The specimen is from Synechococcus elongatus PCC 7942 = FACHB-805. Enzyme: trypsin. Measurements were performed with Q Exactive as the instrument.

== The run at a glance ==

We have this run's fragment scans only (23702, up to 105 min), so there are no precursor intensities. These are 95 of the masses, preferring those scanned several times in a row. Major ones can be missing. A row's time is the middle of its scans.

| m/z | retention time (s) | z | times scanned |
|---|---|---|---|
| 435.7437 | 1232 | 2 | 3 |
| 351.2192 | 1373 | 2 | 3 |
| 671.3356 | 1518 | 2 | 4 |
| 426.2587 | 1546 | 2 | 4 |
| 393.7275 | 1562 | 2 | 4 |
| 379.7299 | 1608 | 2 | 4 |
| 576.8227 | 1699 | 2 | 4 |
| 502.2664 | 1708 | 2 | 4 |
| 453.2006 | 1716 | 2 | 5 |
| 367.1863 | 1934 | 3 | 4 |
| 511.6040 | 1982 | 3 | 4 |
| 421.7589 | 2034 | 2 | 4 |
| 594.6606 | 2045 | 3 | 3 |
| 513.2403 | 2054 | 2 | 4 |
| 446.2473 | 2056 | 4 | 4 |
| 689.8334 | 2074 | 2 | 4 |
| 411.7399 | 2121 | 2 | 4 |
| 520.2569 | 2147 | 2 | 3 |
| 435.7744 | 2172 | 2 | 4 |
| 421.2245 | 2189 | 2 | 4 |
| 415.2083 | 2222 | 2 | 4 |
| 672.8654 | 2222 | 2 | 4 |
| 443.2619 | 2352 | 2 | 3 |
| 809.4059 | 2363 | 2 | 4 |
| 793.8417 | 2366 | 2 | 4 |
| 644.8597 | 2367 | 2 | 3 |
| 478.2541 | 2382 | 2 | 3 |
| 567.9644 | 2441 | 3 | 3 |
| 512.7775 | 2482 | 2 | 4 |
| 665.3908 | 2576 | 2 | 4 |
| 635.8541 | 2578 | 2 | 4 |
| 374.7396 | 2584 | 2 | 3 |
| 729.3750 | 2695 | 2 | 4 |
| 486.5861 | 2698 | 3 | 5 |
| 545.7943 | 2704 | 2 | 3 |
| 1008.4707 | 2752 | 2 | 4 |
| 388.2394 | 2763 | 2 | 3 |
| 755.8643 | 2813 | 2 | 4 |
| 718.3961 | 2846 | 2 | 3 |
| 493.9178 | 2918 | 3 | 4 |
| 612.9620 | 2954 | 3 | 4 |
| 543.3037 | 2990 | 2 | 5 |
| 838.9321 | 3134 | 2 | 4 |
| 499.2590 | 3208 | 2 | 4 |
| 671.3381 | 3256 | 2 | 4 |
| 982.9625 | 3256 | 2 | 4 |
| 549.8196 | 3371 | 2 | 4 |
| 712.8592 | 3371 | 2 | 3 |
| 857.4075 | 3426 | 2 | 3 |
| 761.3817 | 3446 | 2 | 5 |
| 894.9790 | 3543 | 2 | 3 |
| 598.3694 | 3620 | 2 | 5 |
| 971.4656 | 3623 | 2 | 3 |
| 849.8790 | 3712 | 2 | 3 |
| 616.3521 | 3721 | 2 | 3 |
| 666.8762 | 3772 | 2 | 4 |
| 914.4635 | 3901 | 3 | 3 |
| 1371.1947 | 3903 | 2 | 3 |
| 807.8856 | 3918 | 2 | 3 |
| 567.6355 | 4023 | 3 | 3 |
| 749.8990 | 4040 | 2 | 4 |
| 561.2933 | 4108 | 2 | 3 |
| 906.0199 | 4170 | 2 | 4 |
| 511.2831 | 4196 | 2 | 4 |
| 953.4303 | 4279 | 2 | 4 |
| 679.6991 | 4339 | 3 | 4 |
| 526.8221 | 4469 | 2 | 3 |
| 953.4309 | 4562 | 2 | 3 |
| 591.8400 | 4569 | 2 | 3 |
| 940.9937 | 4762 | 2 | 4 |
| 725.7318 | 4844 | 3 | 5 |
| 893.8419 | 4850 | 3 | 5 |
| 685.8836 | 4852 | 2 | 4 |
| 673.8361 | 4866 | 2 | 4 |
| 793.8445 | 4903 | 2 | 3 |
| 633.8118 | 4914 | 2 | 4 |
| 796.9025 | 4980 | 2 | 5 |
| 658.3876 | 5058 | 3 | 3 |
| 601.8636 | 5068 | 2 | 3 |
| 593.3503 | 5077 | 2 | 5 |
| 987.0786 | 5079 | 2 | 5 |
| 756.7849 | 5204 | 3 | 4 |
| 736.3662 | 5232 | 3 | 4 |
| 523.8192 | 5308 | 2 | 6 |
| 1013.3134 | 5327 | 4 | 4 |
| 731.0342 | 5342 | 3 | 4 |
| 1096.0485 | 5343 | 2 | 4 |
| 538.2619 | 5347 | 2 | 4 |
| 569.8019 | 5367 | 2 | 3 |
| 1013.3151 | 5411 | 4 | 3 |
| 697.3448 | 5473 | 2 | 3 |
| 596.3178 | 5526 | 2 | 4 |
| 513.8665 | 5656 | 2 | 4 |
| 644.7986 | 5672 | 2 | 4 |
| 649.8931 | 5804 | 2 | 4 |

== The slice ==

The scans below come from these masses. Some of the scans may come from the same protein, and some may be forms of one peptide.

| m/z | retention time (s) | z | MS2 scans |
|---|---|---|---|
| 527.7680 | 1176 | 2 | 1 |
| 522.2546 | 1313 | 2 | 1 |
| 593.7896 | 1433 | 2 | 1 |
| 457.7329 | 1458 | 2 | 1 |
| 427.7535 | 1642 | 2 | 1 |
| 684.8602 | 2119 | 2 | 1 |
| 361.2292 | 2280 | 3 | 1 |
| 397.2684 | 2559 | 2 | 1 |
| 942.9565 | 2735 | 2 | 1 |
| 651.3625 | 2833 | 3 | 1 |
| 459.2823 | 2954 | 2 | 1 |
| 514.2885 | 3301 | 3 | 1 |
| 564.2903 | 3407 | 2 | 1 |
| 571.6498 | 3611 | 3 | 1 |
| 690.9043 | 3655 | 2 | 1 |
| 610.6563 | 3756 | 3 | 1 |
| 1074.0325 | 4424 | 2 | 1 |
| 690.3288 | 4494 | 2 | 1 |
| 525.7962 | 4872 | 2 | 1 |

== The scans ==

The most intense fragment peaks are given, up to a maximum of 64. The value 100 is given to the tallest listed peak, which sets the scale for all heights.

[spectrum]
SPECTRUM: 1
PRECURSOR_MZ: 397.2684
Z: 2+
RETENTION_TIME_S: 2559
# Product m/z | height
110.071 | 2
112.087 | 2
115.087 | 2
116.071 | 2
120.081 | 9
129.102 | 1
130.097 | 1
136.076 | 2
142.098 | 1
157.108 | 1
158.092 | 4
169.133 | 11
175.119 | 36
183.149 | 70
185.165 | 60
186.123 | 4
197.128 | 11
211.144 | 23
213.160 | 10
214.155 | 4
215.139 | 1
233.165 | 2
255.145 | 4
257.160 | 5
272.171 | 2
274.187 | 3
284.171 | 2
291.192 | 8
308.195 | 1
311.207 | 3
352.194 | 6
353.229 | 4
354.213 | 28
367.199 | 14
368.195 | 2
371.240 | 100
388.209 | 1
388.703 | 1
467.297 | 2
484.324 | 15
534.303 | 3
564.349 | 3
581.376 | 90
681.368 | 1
Peaks accounted for: 175.12 [y1], 274.19 [y2], 371.24 [y3], 484.32 [y4], 581.38 [y5], 291.19 [y5++], 213.16 [b2], 157.11 [y1-H2O], 158.09 [y1-NH3], 257.16 [y2-NH3], 353.23 [y3-H2O], 354.21 [y3-NH3], 467.30 [y4-NH3], 564.35 [y5-NH3], 185.17 [a2], 169.13 [int(PV-CO)], 183.15 [int(LP-CO)], 197.13 [int(PV)], 211.14 [int(LP)], 308.20 [int(PLP)], 112.09 [imm(R-NH3)]
Candidates: {"VLPLPVR": "very strong, 99%"}
Protein: Circadian clock oscillator protein KaiB (kaiB, Q79PF5)

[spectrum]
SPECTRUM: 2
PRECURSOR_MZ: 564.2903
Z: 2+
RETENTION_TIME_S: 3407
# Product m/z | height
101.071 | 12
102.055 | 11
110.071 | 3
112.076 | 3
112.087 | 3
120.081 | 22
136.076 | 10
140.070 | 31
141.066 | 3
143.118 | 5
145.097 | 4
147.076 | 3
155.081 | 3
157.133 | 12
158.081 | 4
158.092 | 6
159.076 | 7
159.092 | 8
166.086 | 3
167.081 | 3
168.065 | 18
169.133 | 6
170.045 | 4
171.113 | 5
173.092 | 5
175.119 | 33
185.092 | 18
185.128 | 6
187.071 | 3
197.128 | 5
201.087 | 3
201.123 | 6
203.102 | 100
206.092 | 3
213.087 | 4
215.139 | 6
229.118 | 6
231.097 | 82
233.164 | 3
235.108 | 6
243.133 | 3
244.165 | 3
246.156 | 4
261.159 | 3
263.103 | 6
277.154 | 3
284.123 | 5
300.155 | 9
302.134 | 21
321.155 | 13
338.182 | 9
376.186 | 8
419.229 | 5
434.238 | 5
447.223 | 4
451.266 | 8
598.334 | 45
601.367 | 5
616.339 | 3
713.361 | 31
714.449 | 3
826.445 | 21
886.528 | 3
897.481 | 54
Peaks accounted for: 175.12 [y1], 338.18 [y2], 451.27 [y3], 598.33 [y4], 713.36 [y5], 826.45 [y6], 897.48 [y7], 231.10 [b2], 302.13 [b3], 158.09 [y1-NH3], 321.16 [y2-NH3], 434.24 [y3-NH3], 213.09 [b2-H2O], 284.12 [b3-H2O], 203.10 [a2], 157.13 [int(AL-CO)], 173.09 [int(EA-CO)], 185.13 [int(AL)], 201.09 [int(EA)], 201.12 [int(LD-CO)], 229.12 [int(LD)], 233.16 [int(FL-CO)], 235.11 [int(DF-CO)], 261.16 [int(FL)], 263.10 [int(DF)], 277.15 [int(LY)], 300.16 [int(ALD)], 376.19 [int(LDF)], 447.22 [int(ALDF)], 102.06 [imm(E)], 112.09 [imm(R-NH3)], 120.08 [imm(F)], 136.08 [imm(Y)]
Candidates: {"TEALDFLYR": "very strong, 99%"}
Protein: Nitrate import ATP-binding protein NrtD (nrtD, P38046)

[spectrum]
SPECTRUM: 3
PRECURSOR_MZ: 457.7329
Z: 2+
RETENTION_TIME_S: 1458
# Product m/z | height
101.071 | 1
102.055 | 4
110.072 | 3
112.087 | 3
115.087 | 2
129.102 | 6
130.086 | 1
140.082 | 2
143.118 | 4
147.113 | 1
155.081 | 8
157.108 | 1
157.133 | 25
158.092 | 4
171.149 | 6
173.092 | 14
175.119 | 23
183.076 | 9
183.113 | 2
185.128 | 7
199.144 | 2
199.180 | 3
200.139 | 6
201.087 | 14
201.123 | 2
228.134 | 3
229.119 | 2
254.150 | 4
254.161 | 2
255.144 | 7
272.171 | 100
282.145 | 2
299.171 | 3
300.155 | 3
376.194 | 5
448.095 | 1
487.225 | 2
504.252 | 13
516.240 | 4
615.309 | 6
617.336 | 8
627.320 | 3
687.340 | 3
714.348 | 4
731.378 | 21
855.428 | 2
Peaks accounted for: 175.12 [y1], 272.17 [y2], 516.24 [y4], 615.31 [y5], 201.09 [b2], 300.16 [b3], 157.11 [y1-H2O], 158.09 [y1-NH3], 254.16 [y2-H2O], 255.14 [y2-NH3], 183.08 [b2-H2O], 282.15 [b3-H2O], 102.06 [a1], 173.09 [a2], 171.15 [int(VV-CO)], 199.14 [int(VV)], 201.12 [int(VE-CO)], 229.12 [int(VE)], 112.09 [imm(R-NH3)]
Candidates: {"EAVVEDPR": "very strong, 98%"}
Protein: Nitrate import ATP-binding protein NrtD (nrtD, P38046)

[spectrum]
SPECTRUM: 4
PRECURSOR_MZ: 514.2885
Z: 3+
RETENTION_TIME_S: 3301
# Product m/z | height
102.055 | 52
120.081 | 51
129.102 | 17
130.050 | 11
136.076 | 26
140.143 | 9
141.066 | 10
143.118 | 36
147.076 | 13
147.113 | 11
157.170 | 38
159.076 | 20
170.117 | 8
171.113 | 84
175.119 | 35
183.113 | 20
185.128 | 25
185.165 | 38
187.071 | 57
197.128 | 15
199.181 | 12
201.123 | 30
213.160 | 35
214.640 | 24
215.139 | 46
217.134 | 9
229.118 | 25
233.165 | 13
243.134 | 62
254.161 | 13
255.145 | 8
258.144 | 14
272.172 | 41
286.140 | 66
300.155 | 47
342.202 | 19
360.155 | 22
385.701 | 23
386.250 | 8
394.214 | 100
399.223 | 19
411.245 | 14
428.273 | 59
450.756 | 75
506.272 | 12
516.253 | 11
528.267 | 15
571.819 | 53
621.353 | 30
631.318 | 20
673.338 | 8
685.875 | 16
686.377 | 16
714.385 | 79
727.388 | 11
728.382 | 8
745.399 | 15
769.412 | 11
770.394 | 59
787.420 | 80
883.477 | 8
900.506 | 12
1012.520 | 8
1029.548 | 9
Peaks accounted for: 175.12 [y1], 272.17 [y2], 428.27 [y3], 214.64 [y3++], 787.42 [y6], 394.21 [y6++], 900.51 [y7], 450.76 [y7++], 1029.55 [y8], 571.82 [y9++], 621.35 [y10++], 685.88 [y11++], 714.39 [y12++], 171.11 [b2], 300.16 [b3], 399.22 [b4], 254.16 [y2-H2O], 255.15 [y2-NH3], 411.25 [y3-NH3], 673.34 [y5-NH3], 769.41 [y6-H2O], 770.39 [y6-NH3], 385.70 [y6-NH3++], 883.48 [y7-NH3], 1012.52 [y8-NH3], 506.27 [y8-H2O++], 143.12 [a2], 159.08 [int(GE-CO)], 185.17 [int(VL-CO)], 187.07 [int(GE)], 201.12 [int(EV-CO)], 213.16 [int(VL)], 215.14 [int(LE-CO)], 229.12 [int(EV)], 243.13 [int(LE)], 286.14 [int(GEV)], 342.20 [int(EVL)], 360.16 [int(PFD)], 516.25 [int(PFDR)], 102.06 [imm(E)], 120.08 [imm(F)], 686.38 [y11++ isotope]
Candidates: {"IGEVLEIPFDRPR": "very strong, 99%"}
Protein: Nitrate import ATP-binding protein NrtD (nrtD, P38046)

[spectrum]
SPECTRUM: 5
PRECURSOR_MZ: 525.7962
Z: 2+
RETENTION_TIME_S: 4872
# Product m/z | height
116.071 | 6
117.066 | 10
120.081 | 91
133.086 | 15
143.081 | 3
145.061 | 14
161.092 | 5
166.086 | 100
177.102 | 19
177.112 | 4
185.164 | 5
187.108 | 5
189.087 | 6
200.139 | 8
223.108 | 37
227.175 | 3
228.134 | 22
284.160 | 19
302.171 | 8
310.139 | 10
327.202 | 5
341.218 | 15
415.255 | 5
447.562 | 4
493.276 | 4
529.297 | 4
Peaks accounted for: 166.09 [y1], 223.11 [y2], 310.14 [y3], 189.09 [b2], 302.17 [b3], 415.26 [b4], 529.30 [b5], 284.16 [b3-H2O], 161.09 [a2], 117.07 [int(SG-CO)], 145.06 [int(SG)], 187.11 [int(VS)], 200.14 [int(LN-CO)], 227.18 [int(LL)], 228.13 [int(LN)], 327.20 [int(NLV)], 341.22 [int(LLN)], 120.08 [imm(F)]
Candidates: {"STLLNLVSGF": "very strong, 99%"}
Protein: Nitrate import ATP-binding protein NrtD (nrtD, P38046)

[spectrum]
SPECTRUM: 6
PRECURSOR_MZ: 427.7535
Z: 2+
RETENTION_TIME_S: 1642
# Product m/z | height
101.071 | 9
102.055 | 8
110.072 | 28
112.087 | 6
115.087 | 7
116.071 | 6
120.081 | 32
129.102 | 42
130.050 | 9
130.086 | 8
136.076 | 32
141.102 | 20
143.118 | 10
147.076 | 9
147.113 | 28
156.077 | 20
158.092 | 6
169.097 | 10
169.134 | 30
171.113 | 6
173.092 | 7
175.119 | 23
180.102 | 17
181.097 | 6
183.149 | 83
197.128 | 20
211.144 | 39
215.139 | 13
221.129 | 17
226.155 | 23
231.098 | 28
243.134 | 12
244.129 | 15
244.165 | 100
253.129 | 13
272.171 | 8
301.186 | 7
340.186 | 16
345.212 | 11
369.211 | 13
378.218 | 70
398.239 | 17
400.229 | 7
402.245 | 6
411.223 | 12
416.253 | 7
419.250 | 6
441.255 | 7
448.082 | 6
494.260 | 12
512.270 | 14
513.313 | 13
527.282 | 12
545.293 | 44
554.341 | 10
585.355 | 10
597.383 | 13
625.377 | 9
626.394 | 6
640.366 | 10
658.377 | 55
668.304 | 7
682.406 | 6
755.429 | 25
Peaks accounted for: 147.11 [y1], 244.17 [y2], 345.21 [y3], 416.25 [y4], 545.29 [y5], 658.38 [y6], 755.43 [y7], 378.22 [y7++], 197.13 [b2], 129.10 [y1-H2O], 130.09 [y1-NH3], 226.16 [y2-H2O], 398.24 [y4-H2O], 527.28 [y5-H2O], 640.37 [y6-H2O], 369.21 [y7-H2O++], 169.13 [a2], 340.19 [int(PLE)], 411.22 [int(PLEA)], 512.27 [int(PLEAT)], 102.06 [imm(E)]
Candidates: {"VPLEATPK": "very strong, 99%"}
Protein: Methylase involved in ubiquinone/menaquinone biosynthesis-like (Synpcc7942_0046, Q31S91)

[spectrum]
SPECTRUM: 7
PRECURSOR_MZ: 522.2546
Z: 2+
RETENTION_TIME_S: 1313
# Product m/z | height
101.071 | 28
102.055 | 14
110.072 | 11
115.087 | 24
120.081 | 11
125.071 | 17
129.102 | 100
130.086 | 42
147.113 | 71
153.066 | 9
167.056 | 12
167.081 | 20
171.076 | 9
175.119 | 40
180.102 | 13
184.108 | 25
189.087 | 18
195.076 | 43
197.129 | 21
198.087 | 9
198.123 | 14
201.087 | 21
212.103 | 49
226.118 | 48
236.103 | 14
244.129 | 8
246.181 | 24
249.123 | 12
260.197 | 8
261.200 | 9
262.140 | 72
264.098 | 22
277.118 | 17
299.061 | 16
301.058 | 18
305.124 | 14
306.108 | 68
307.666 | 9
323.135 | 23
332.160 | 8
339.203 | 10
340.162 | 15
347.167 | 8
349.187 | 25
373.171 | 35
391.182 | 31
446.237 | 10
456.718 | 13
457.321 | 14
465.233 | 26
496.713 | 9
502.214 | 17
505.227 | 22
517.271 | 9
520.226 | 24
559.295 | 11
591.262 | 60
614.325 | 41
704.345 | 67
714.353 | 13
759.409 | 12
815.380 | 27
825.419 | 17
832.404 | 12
Peaks accounted for: 147.11 [y1], 262.14 [y2], 391.18 [y3], 520.23 [y4], 591.26 [y5], 704.35 [y6], 832.40 [y7], 465.23 [y8++], 212.10 [b2], 340.16 [b3], 129.10 [y1-H2O], 130.09 [y1-NH3], 244.13 [y2-H2O], 373.17 [y3-H2O], 502.21 [y4-H2O], 815.38 [y7-NH3], 456.72 [y8-NH3++], 195.08 [b2-NH3], 323.14 [b3-NH3], 184.11 [a2], 198.12 [int(PQ-CO)], 201.09 [int(AE)], 226.12 [int(PQ)], 339.20 [int(PQL)], 101.07 [imm(Q)], 102.06 [imm(E)]
Candidates: {"NPQLAEEDK": "very strong, 99%"}
Protein: Circadian clock oscillator protein KaiB (kaiB, Q79PF5)

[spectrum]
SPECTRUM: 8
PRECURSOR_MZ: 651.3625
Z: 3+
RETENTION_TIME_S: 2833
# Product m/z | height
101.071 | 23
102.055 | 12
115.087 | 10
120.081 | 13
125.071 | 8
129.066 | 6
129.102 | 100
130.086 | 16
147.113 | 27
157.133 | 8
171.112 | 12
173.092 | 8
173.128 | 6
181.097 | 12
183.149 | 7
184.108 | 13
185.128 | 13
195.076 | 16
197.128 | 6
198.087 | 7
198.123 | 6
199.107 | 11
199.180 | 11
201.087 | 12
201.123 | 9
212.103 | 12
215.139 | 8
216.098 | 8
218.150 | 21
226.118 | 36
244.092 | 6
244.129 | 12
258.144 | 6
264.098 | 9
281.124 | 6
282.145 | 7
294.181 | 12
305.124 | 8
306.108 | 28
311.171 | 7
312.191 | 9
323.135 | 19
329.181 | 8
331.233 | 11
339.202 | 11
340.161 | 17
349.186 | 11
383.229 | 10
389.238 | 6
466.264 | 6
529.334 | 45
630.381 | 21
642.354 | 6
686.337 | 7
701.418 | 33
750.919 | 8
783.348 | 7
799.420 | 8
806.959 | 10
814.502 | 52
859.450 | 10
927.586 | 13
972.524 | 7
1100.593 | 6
Compared with scan 7, the neutral mass is about 908.57 Da heavier. The peaks in common include scan 7's b2, b3 and y1.
Peaks accounted for: 147.11 [y1], 218.15 [y2], 331.23 [y3], 529.33 [y5], 630.38 [y6], 701.42 [y7], 814.50 [y8], 927.59 [y9], 806.96 [y15++], 212.10 [b2], 340.16 [b3], 129.10 [y1-H2O], 130.09 [y1-NH3], 201.12 [y2-NH3], 195.08 [b2-NH3], 323.14 [b3-NH3], 859.45 [b16-NH3++], 184.11 [a2], 294.18 [int(PTL-H2O)], 312.19 [int(PTL)], 339.20 [int(PQL)], 383.23 [int(LATP)], 101.07 [imm(Q)], 102.06 [imm(E)]
Candidates: {"NPQLAEEDKILATPTLAK": "very strong, 99%"}
Protein: Circadian clock oscillator protein KaiB (kaiB, Q79PF5)

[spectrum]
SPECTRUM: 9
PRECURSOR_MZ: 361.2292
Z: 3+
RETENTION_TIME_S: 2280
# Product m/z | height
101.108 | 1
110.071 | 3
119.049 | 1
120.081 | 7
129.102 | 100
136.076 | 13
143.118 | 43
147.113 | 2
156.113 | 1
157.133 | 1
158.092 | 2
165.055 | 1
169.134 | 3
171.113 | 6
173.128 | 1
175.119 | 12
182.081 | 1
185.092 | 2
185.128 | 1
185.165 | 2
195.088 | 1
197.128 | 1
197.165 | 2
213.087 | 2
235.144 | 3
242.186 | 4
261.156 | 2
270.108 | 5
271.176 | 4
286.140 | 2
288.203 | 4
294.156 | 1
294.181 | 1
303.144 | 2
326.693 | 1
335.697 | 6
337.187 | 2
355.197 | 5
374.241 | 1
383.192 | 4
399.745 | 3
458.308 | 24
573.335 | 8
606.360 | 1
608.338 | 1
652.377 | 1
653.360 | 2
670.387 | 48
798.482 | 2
Peaks accounted for: 175.12 [y1], 288.20 [y2], 458.31 [y4], 573.34 [y5], 670.39 [y6], 335.70 [y6++], 798.48 [y7], 399.75 [y7++], 171.11 [b2], 158.09 [y1-NH3], 271.18 [y2-NH3], 652.38 [y6-H2O], 653.36 [y6-NH3], 326.69 [y6-H2O++], 606.36 [b6-H2O], 143.12 [a2], 185.09 [int(PD-CO)], 213.09 [int(PD)], 242.19 [int(LK)], 270.11 [int(PDG)], 286.14 [int(DGI)], 383.19 [int(PDGI)], 101.11 [imm(K)]
Candidates: {"AVLKPDGIIR": "very strong, 99%"}
Protein: Methylase involved in ubiquinone/menaquinone biosynthesis-like (Synpcc7942_0046, Q31S91)

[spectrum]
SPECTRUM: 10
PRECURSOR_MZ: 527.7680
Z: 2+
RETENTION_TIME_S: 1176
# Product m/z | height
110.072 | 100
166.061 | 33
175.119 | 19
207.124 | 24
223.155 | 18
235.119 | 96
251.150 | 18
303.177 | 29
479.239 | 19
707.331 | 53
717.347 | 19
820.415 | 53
Peaks accounted for: 175.12 [y1], 303.18 [y2], 707.33 [y6], 820.42 [y7], 479.24 [y8++], 235.12 [b2], 207.12 [a2], 223.16 [int(HL-CO)], 251.15 [int(HL)], 110.07 [imm(H)]
Candidates: {"PHLSTSEQR": "very strong, 99%"}
Protein: Nitrate import ATP-binding protein NrtD (nrtD, P38046)

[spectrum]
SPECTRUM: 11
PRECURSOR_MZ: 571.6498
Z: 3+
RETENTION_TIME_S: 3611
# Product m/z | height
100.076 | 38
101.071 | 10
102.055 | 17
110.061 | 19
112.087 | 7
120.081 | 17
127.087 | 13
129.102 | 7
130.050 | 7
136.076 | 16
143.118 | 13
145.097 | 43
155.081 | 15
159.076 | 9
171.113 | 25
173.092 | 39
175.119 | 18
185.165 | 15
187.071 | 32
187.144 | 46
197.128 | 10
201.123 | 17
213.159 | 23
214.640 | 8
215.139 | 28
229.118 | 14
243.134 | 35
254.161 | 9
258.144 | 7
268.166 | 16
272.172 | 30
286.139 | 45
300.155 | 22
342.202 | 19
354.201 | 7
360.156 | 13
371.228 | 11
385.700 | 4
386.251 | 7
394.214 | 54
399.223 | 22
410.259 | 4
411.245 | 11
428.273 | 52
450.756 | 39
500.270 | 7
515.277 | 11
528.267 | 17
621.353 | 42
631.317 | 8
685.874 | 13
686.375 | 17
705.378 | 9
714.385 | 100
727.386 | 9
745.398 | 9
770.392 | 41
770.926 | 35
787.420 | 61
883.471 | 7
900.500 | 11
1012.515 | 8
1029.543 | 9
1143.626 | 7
Compared with scan 4, this peptide measures about 172.08 Da heavier. Recurring here: that scan's y6, y6++, y7, y7++, y8, y10++, y11++ and y12++.
Peaks accounted for: 175.12 [y1], 272.17 [y2], 428.27 [y3], 214.64 [y3++], 787.42 [y6], 394.21 [y6++], 900.50 [y7], 450.76 [y7++], 1029.54 [y8], 515.28 [y8++], 621.35 [y10++], 685.87 [y11++], 714.39 [y12++], 770.93 [y13++], 173.09 [b2], 254.16 [y2-H2O], 410.26 [y3-H2O], 411.25 [y3-NH3], 770.39 [y6-NH3], 385.70 [y6-NH3++], 883.47 [y7-NH3], 1012.52 [y8-NH3], 705.38 [y12-H2O++], 155.08 [b2-H2O], 268.17 [b3-H2O], 145.10 [a2], 143.12 [int(IG-CO)], 159.08 [int(GE-CO)], 171.11 [int(IG)], 185.17 [int(VL-CO)], 187.07 [int(GE)], 187.14 [int(TI-CO)], 197.13 [int(TI-H2O)], 201.12 [int(EV-CO)], 213.16 [int(VL)], 215.14 [int(TI)], 229.12 [int(EV)], 243.13 [int(LE)], 286.14 [int(GEV)], 300.16 [int(IGE)], 342.20 [int(EVL)], 360.16 [int(PFD)], 399.22 [int(IGEV)], 102.06 [imm(E)], 112.09 [imm(R-NH3)], 120.08 [imm(F)], 686.38 [y11++ isotope]
Candidates: {"ATIGEVLEIPFDRPR": "very strong, 99%"}
Protein: Nitrate import ATP-binding protein NrtD (nrtD, P38046)

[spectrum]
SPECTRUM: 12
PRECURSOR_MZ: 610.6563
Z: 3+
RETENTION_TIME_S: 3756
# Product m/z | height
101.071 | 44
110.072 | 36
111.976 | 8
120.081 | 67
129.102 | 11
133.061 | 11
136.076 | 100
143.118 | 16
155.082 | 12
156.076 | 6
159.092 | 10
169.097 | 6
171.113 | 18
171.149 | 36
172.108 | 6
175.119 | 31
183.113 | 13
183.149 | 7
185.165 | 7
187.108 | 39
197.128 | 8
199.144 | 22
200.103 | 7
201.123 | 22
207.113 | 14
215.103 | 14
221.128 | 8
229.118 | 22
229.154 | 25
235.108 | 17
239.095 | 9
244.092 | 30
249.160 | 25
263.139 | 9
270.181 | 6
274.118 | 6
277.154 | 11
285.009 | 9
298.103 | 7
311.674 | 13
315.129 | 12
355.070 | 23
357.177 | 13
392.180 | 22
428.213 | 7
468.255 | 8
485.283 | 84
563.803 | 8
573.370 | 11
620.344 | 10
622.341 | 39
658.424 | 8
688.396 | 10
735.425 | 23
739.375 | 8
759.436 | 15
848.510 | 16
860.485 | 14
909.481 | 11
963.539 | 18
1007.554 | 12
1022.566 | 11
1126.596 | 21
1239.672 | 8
Peaks accounted for: 175.12 [y1], 485.28 [y4], 622.34 [y5], 311.67 [y5++], 735.43 [y6], 848.51 [y7], 963.54 [y8], 1126.60 [y9], 563.80 [y9++], 620.34 [y10++], 229.12 [b2], 357.18 [b3], 428.21 [b4], 468.26 [y4-NH3], 201.12 [a2], 172.11 [int(QA-CO)], 197.13 [int(PV)], 200.10 [int(QA)], 207.11 [int(AY-CO)], 235.11 [int(AY)], 244.09 [int(DQ)], 249.16 [int(YL-CO)], 277.15 [int(YL)], 315.13 [int(DQA)], 392.18 [int(LYD)], 101.07 [imm(Q)], 110.07 [imm(H)], 136.08 [imm(Y)]
Candidates: {"LDQAYLYDLLHPVNR": "very strong, 99%"}
Protein: Methylase involved in ubiquinone/menaquinone biosynthesis-like (Synpcc7942_0046, Q31S91)

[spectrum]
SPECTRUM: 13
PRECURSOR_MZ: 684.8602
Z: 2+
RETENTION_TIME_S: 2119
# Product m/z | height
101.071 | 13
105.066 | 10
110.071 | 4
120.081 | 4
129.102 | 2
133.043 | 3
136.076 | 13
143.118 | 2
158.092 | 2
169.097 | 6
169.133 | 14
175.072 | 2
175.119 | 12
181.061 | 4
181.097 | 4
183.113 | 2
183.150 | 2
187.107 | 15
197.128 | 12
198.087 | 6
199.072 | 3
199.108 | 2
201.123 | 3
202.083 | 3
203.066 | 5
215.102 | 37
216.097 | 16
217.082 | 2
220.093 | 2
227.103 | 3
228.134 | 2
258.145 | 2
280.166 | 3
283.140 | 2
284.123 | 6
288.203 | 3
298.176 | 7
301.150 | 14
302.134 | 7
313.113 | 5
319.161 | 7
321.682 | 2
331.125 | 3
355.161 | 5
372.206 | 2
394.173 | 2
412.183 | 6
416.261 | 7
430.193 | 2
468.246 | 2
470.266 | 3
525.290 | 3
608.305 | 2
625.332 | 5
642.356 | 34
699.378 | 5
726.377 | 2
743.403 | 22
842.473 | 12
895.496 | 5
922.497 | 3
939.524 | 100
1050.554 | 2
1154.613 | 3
Peaks accounted for: 175.12 [y1], 288.20 [y2], 416.26 [y3], 642.36 [y5], 743.40 [y6], 372.21 [y6++], 842.47 [y7], 939.52 [y8], 470.27 [y8++], 1154.61 [y10], 215.10 [b2], 302.13 [b3], 430.19 [b4], 158.09 [y1-NH3], 625.33 [y5-NH3], 726.38 [y6-NH3], 922.50 [y8-NH3], 1050.55 [y9-NH3], 525.29 [y9-H2O++], 284.12 [b3-H2O], 412.18 [b4-H2O], 608.31 [b6-H2O], 187.11 [a2], 169.13 [int(PV-CO)], 175.07 [int(DS-CO)], 181.10 [int(TP-H2O)], 183.11 [int(VT-H2O)], 197.13 [int(PV)], 198.09 [int(SQ-H2O)], 199.11 [int(TP)], 201.12 [int(VT)], 203.07 [int(DS)], 216.10 [int(SQ)], 227.10 [int(PE)], 280.17 [int(PVT-H2O)], 298.18 [int(PVT)], 313.11 [int(DSQ-H2O)], 331.13 [int(DSQ)], 355.16 [int(PEQ)], 468.25 [int(PEQL)], 101.07 [imm(Q)]
Candidates: {"VDSQPVTPEQLR": "very strong, 99%"}
Protein: Biopolymer transport ExbD like protein (Synpcc7942_2428, Q31KG1)

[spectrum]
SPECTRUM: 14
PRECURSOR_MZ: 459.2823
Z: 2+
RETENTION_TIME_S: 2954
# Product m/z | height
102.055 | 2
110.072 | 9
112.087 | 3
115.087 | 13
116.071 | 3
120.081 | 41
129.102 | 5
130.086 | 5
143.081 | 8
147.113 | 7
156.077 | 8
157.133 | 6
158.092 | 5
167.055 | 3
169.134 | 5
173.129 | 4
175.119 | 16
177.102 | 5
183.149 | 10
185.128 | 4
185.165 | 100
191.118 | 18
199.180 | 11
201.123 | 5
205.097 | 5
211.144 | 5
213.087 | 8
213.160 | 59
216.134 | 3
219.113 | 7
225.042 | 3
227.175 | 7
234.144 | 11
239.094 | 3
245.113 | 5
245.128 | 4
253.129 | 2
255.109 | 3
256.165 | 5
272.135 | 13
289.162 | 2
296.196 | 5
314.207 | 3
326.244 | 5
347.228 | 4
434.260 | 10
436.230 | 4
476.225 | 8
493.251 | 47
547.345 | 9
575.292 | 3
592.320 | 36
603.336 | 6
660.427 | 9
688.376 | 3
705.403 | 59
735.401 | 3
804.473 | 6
Peaks accounted for: 175.12 [y1], 289.16 [y2], 436.23 [y3], 493.25 [y4], 592.32 [y5], 705.40 [y6], 804.47 [y7], 213.16 [b2], 326.24 [b3], 158.09 [y1-NH3], 272.14 [y2-NH3], 476.23 [y4-NH3], 575.29 [y5-NH3], 688.38 [y6-NH3], 185.17 [a2], 177.10 [int(GF-CO)], 205.10 [int(GF)], 112.09 [imm(R-NH3)], 120.08 [imm(F)]
Candidates: {"LVLVGFNR": "very strong, 99%"}
Protein: Biopolymer transport ExbD like protein (Synpcc7942_2428, Q31KG1)

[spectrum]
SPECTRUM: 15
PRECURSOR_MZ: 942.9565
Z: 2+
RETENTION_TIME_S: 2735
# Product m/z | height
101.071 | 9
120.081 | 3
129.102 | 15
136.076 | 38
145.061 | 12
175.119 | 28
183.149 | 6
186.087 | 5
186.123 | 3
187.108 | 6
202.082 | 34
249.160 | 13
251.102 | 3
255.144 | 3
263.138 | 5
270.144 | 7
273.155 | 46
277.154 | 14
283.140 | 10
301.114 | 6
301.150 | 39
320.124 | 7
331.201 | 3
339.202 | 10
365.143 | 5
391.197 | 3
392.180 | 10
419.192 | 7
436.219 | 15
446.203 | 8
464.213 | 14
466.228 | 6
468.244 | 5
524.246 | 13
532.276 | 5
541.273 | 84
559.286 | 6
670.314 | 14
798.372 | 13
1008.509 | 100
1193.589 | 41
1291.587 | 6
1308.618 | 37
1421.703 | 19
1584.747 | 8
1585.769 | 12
Peaks accounted for: 175.12 [y1], 541.27 [y5], 670.31 [y6], 798.37 [y7], 1008.51 [y9], 1193.59 [y11], 1308.62 [y12], 1421.70 [y13], 145.06 [b2], 202.08 [b3], 301.15 [b4], 464.21 [b5], 524.25 [y5-NH3], 1291.59 [y12-NH3], 283.14 [b4-H2O], 446.20 [b5-H2O], 559.29 [b6-H2O], 273.16 [a4], 436.22 [a5], 186.09 [int(GQ)], 249.16 [int(YL-CO)], 263.14 [int(VY)], 277.15 [int(YL)], 301.11 [int(DGQ)], 339.20 [int(QPI)], 392.18 [int(YLD)], 468.24 [int(PIQE)], 101.07 [imm(Q)], 136.08 [imm(Y)]
Candidates: {"SGGVYLDGQPIQEPGPDR": "very strong, 99%"}
Protein: Nitrate import ATP-binding protein NrtD (nrtD, P38046)

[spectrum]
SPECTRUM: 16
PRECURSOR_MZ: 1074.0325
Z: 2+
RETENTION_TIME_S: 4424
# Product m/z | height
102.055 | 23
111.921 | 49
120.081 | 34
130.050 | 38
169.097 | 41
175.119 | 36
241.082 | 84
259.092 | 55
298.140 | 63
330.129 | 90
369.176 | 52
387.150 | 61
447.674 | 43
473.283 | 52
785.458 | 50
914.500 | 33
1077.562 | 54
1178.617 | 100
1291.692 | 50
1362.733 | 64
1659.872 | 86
Peaks accounted for: 175.12 [y1], 473.28 [y4], 785.46 [y7], 914.50 [y8], 1077.56 [y9], 1178.62 [y10], 1291.69 [y11], 1362.73 [y12], 1659.87 [y15], 130.05 [b1], 259.09 [b2], 330.13 [b3], 387.15 [b4], 241.08 [b2-H2O], 102.06 [a1], 169.10 [int(PA)], 298.14 [int(PAE)], 369.18 [int(PAEA)]
Candidates: {"(+42.01)-SEAGTPAEALTYEQAIANLR": "very strong, 99%"}
Protein: Phycocyanobilin lyase subunit alpha (cpcE, Q44115)

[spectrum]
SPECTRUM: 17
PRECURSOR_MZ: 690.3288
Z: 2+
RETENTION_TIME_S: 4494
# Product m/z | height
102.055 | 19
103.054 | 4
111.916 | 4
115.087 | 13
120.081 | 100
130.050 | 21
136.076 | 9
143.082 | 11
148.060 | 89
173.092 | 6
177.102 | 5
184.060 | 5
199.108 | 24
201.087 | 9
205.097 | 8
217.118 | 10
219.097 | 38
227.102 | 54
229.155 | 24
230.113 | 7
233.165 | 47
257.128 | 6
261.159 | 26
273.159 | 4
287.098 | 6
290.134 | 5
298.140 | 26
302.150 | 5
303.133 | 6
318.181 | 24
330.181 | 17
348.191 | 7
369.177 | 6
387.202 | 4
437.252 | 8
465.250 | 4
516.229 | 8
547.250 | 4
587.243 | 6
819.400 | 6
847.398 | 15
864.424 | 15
Peaks accounted for: 148.06 [y1], 219.10 [y2], 290.13 [y3], 516.23 [y5], 261.16 [b2], 318.18 [b3], 465.25 [b4], 864.42 [b8], 130.05 [y1-H2O], 201.09 [y2-H2O], 847.40 [b8-NH3], 233.17 [a2], 437.25 [a4], 115.09 [int(AA-CO)], 143.08 [int(AA)], 177.10 [int(GF-CO)], 199.11 [int(PE-CO)], 205.10 [int(GF)], 227.10 [int(PE)], 287.10 [int(DGN)], 298.14 [int(PEA)], 369.18 [int(PEAA)], 102.06 [imm(E)], 120.08 [imm(F)]
Candidates: {"FLGFLDGNPEAAE": "very strong, 99%"}
Protein: Methylase involved in ubiquinone/menaquinone biosynthesis-like (Synpcc7942_0046, Q31S91)

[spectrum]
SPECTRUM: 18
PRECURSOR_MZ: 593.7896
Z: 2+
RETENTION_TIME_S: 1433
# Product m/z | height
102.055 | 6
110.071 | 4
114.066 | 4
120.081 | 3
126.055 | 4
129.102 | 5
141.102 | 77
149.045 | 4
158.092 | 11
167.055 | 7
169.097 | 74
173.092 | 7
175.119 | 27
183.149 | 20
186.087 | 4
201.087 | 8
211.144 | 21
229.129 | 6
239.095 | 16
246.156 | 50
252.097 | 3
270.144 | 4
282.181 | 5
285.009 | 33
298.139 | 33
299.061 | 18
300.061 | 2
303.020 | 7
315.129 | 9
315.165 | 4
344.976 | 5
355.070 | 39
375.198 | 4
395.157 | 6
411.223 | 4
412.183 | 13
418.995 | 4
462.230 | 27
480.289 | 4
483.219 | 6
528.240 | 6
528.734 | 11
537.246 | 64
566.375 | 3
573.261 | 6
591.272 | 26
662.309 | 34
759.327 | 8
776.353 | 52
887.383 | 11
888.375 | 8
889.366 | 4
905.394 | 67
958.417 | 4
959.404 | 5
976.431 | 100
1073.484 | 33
Peaks accounted for: 175.12 [y1], 246.16 [y2], 375.20 [y3], 462.23 [y4], 591.27 [y5], 662.31 [y6], 776.35 [y7], 905.39 [y8], 976.43 [y9], 1073.48 [y10], 537.25 [y10++], 211.14 [b2], 282.18 [b3], 411.22 [b4], 158.09 [y1-NH3], 229.13 [y2-NH3], 573.26 [y5-H2O], 759.33 [y7-NH3], 887.38 [y8-H2O], 888.38 [y8-NH3], 958.42 [y9-H2O], 959.40 [y9-NH3], 528.24 [y10-H2O++], 528.73 [y10-NH3++], 183.15 [a2], 141.10 [int(PA-CO)], 169.10 [int(PA)], 173.09 [int(AE-CO)], 186.09 [int(NA)], 201.09 [int(AE)], 298.14 [int(PAE)], 315.13 [int(AEN)], 412.18 [int(PAEN)], 483.22 [int(PAENA)], 102.06 [imm(E)]
Candidates: {"IPAENAESEAR": "very strong, 99%"}
Protein: Biopolymer transport ExbD like protein (Synpcc7942_2428, Q31KG1)

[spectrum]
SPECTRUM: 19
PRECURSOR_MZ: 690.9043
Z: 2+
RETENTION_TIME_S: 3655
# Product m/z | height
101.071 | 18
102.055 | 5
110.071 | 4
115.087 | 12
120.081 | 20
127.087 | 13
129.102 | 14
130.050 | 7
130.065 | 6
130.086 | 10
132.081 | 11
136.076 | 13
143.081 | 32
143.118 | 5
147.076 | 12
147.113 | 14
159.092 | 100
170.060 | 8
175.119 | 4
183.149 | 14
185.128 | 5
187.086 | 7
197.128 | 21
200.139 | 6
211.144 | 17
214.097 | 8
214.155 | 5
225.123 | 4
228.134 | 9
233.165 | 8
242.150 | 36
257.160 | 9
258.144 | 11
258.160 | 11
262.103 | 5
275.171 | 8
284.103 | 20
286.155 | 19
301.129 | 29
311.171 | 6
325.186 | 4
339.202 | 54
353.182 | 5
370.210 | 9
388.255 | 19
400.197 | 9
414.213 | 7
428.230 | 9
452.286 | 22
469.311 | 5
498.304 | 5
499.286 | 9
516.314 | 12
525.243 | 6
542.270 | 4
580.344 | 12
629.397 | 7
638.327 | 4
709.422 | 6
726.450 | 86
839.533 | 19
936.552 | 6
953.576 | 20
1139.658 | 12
Peaks accounted for: 147.11 [y1], 275.17 [y2], 388.26 [y3], 516.31 [y4], 629.40 [y5], 726.45 [y6], 839.53 [y7], 953.58 [y8], 1139.66 [y9], 143.08 [b2], 242.15 [b3], 428.23 [b4], 542.27 [b5], 129.10 [y1-H2O], 130.09 [y1-NH3], 257.16 [y2-H2O], 258.14 [y2-NH3], 498.30 [y4-H2O], 499.29 [y4-NH3], 709.42 [y6-NH3], 936.55 [y8-NH3], 525.24 [b5-NH3], 638.33 [b6-NH3], 115.09 [a2], 214.16 [a3], 183.15 [int(LP-CO)], 200.14 [int(NL-CO)], 211.14 [int(LP)], 228.13 [int(NL)], 258.16 [int(VW-CO)], 286.16 [int(VW)], 301.13 [int(WN)], 325.19 [int(NLP)], 339.20 [int(PLQ)], 370.21 [int(QLQ)], 400.20 [int(VWN)], 414.21 [int(WNL)], 452.29 [int(LPLQ)], 580.34 [int(PLQLQ)], 101.07 [imm(Q)], 159.09 [imm(W)]
Candidates: {"AAVWNLPLQLQK": "very strong, 99%"}
Protein: Methylase involved in ubiquinone/menaquinone biosynthesis-like (Synpcc7942_0046, Q31S91)

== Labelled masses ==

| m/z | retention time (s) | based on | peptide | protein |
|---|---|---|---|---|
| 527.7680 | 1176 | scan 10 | PHLSTSEQR | nrtD |
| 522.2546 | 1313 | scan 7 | NPQLAEEDK | kaiB |
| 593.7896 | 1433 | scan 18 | IPAENAESEAR | Biopolymer transport ExbD like protein (Q31KG1) |
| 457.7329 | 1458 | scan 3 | EAVVEDPR | nrtD |
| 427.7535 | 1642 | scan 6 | VPLEATPK | Methylase involved in ubiquinone/menaquinone biosynthesis-like (Q31S91) |
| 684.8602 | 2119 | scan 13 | VDSQPVTPEQLR | Biopolymer transport ExbD like protein (Q31KG1) |
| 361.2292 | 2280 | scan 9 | AVLKPDGIIR | Methylase involved in ubiquinone/menaquinone biosynthesis-like (Q31S91) |
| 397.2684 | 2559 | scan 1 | VLPLPVR | kaiB |
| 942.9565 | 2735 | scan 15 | SGGVYLDGQPIQEPGPDR | nrtD |
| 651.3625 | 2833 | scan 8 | NPQLAEEDKILATPTLAK | kaiB |
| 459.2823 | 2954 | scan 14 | LVLVGFNR | Biopolymer transport ExbD like protein (Q31KG1) |
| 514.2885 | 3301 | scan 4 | IGEVLEIPFDRPR | nrtD |
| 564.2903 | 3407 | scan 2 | TEALDFLYR | nrtD |
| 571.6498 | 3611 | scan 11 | ATIGEVLEIPFDRPR | nrtD |
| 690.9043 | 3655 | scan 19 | AAVWNLPLQLQK | Methylase involved in ubiquinone/menaquinone biosynthesis-like (Q31S91) |
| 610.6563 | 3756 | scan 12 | LDQAYLYDLLHPVNR | Methylase involved in ubiquinone/menaquinone biosynthesis-like (Q31S91) |
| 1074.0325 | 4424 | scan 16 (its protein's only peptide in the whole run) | (+42.01)-SEAGTPAEALTYEQAIANLR | cpcE (rests on one peptide) |
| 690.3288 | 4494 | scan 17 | FLGFLDGNPEAAE | Methylase involved in ubiquinone/menaquinone biosynthesis-like (Q31S91) |
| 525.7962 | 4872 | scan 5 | STLLNLVSGF | nrtD |

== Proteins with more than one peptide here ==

- Scans 1, 7 and 8: 3 peptides of Circadian clock oscillator protein KaiB (kaiB, Q79PF5). These scans cover residues 49-73 of its 102 residues.
- Scans 2, 3, 4, 5, 10, 11 and 15: 7 peptides of Nitrate import ATP-binding protein NrtD (nrtD, P38046). These scans cover residues 60-69, 74-91, 119-127, 229-243, 246-253 and 259-267 of its 274 residues.
- Scans 6, 9, 12, 17 and 19: 5 peptides of Methylase involved in ubiquinone/menaquinone biosynthesis-like (Synpcc7942_0046, Q31S91). These scans cover residues 24-31, 150-159, 180-192, 211-222 and 296-310 of its 447 residues.
- Scans 13, 14 and 18: 3 peptides of Biopolymer transport ExbD like protein (Synpcc7942_2428, Q31KG1). These scans cover residues 3-13 and 73-92 of its 148 residues.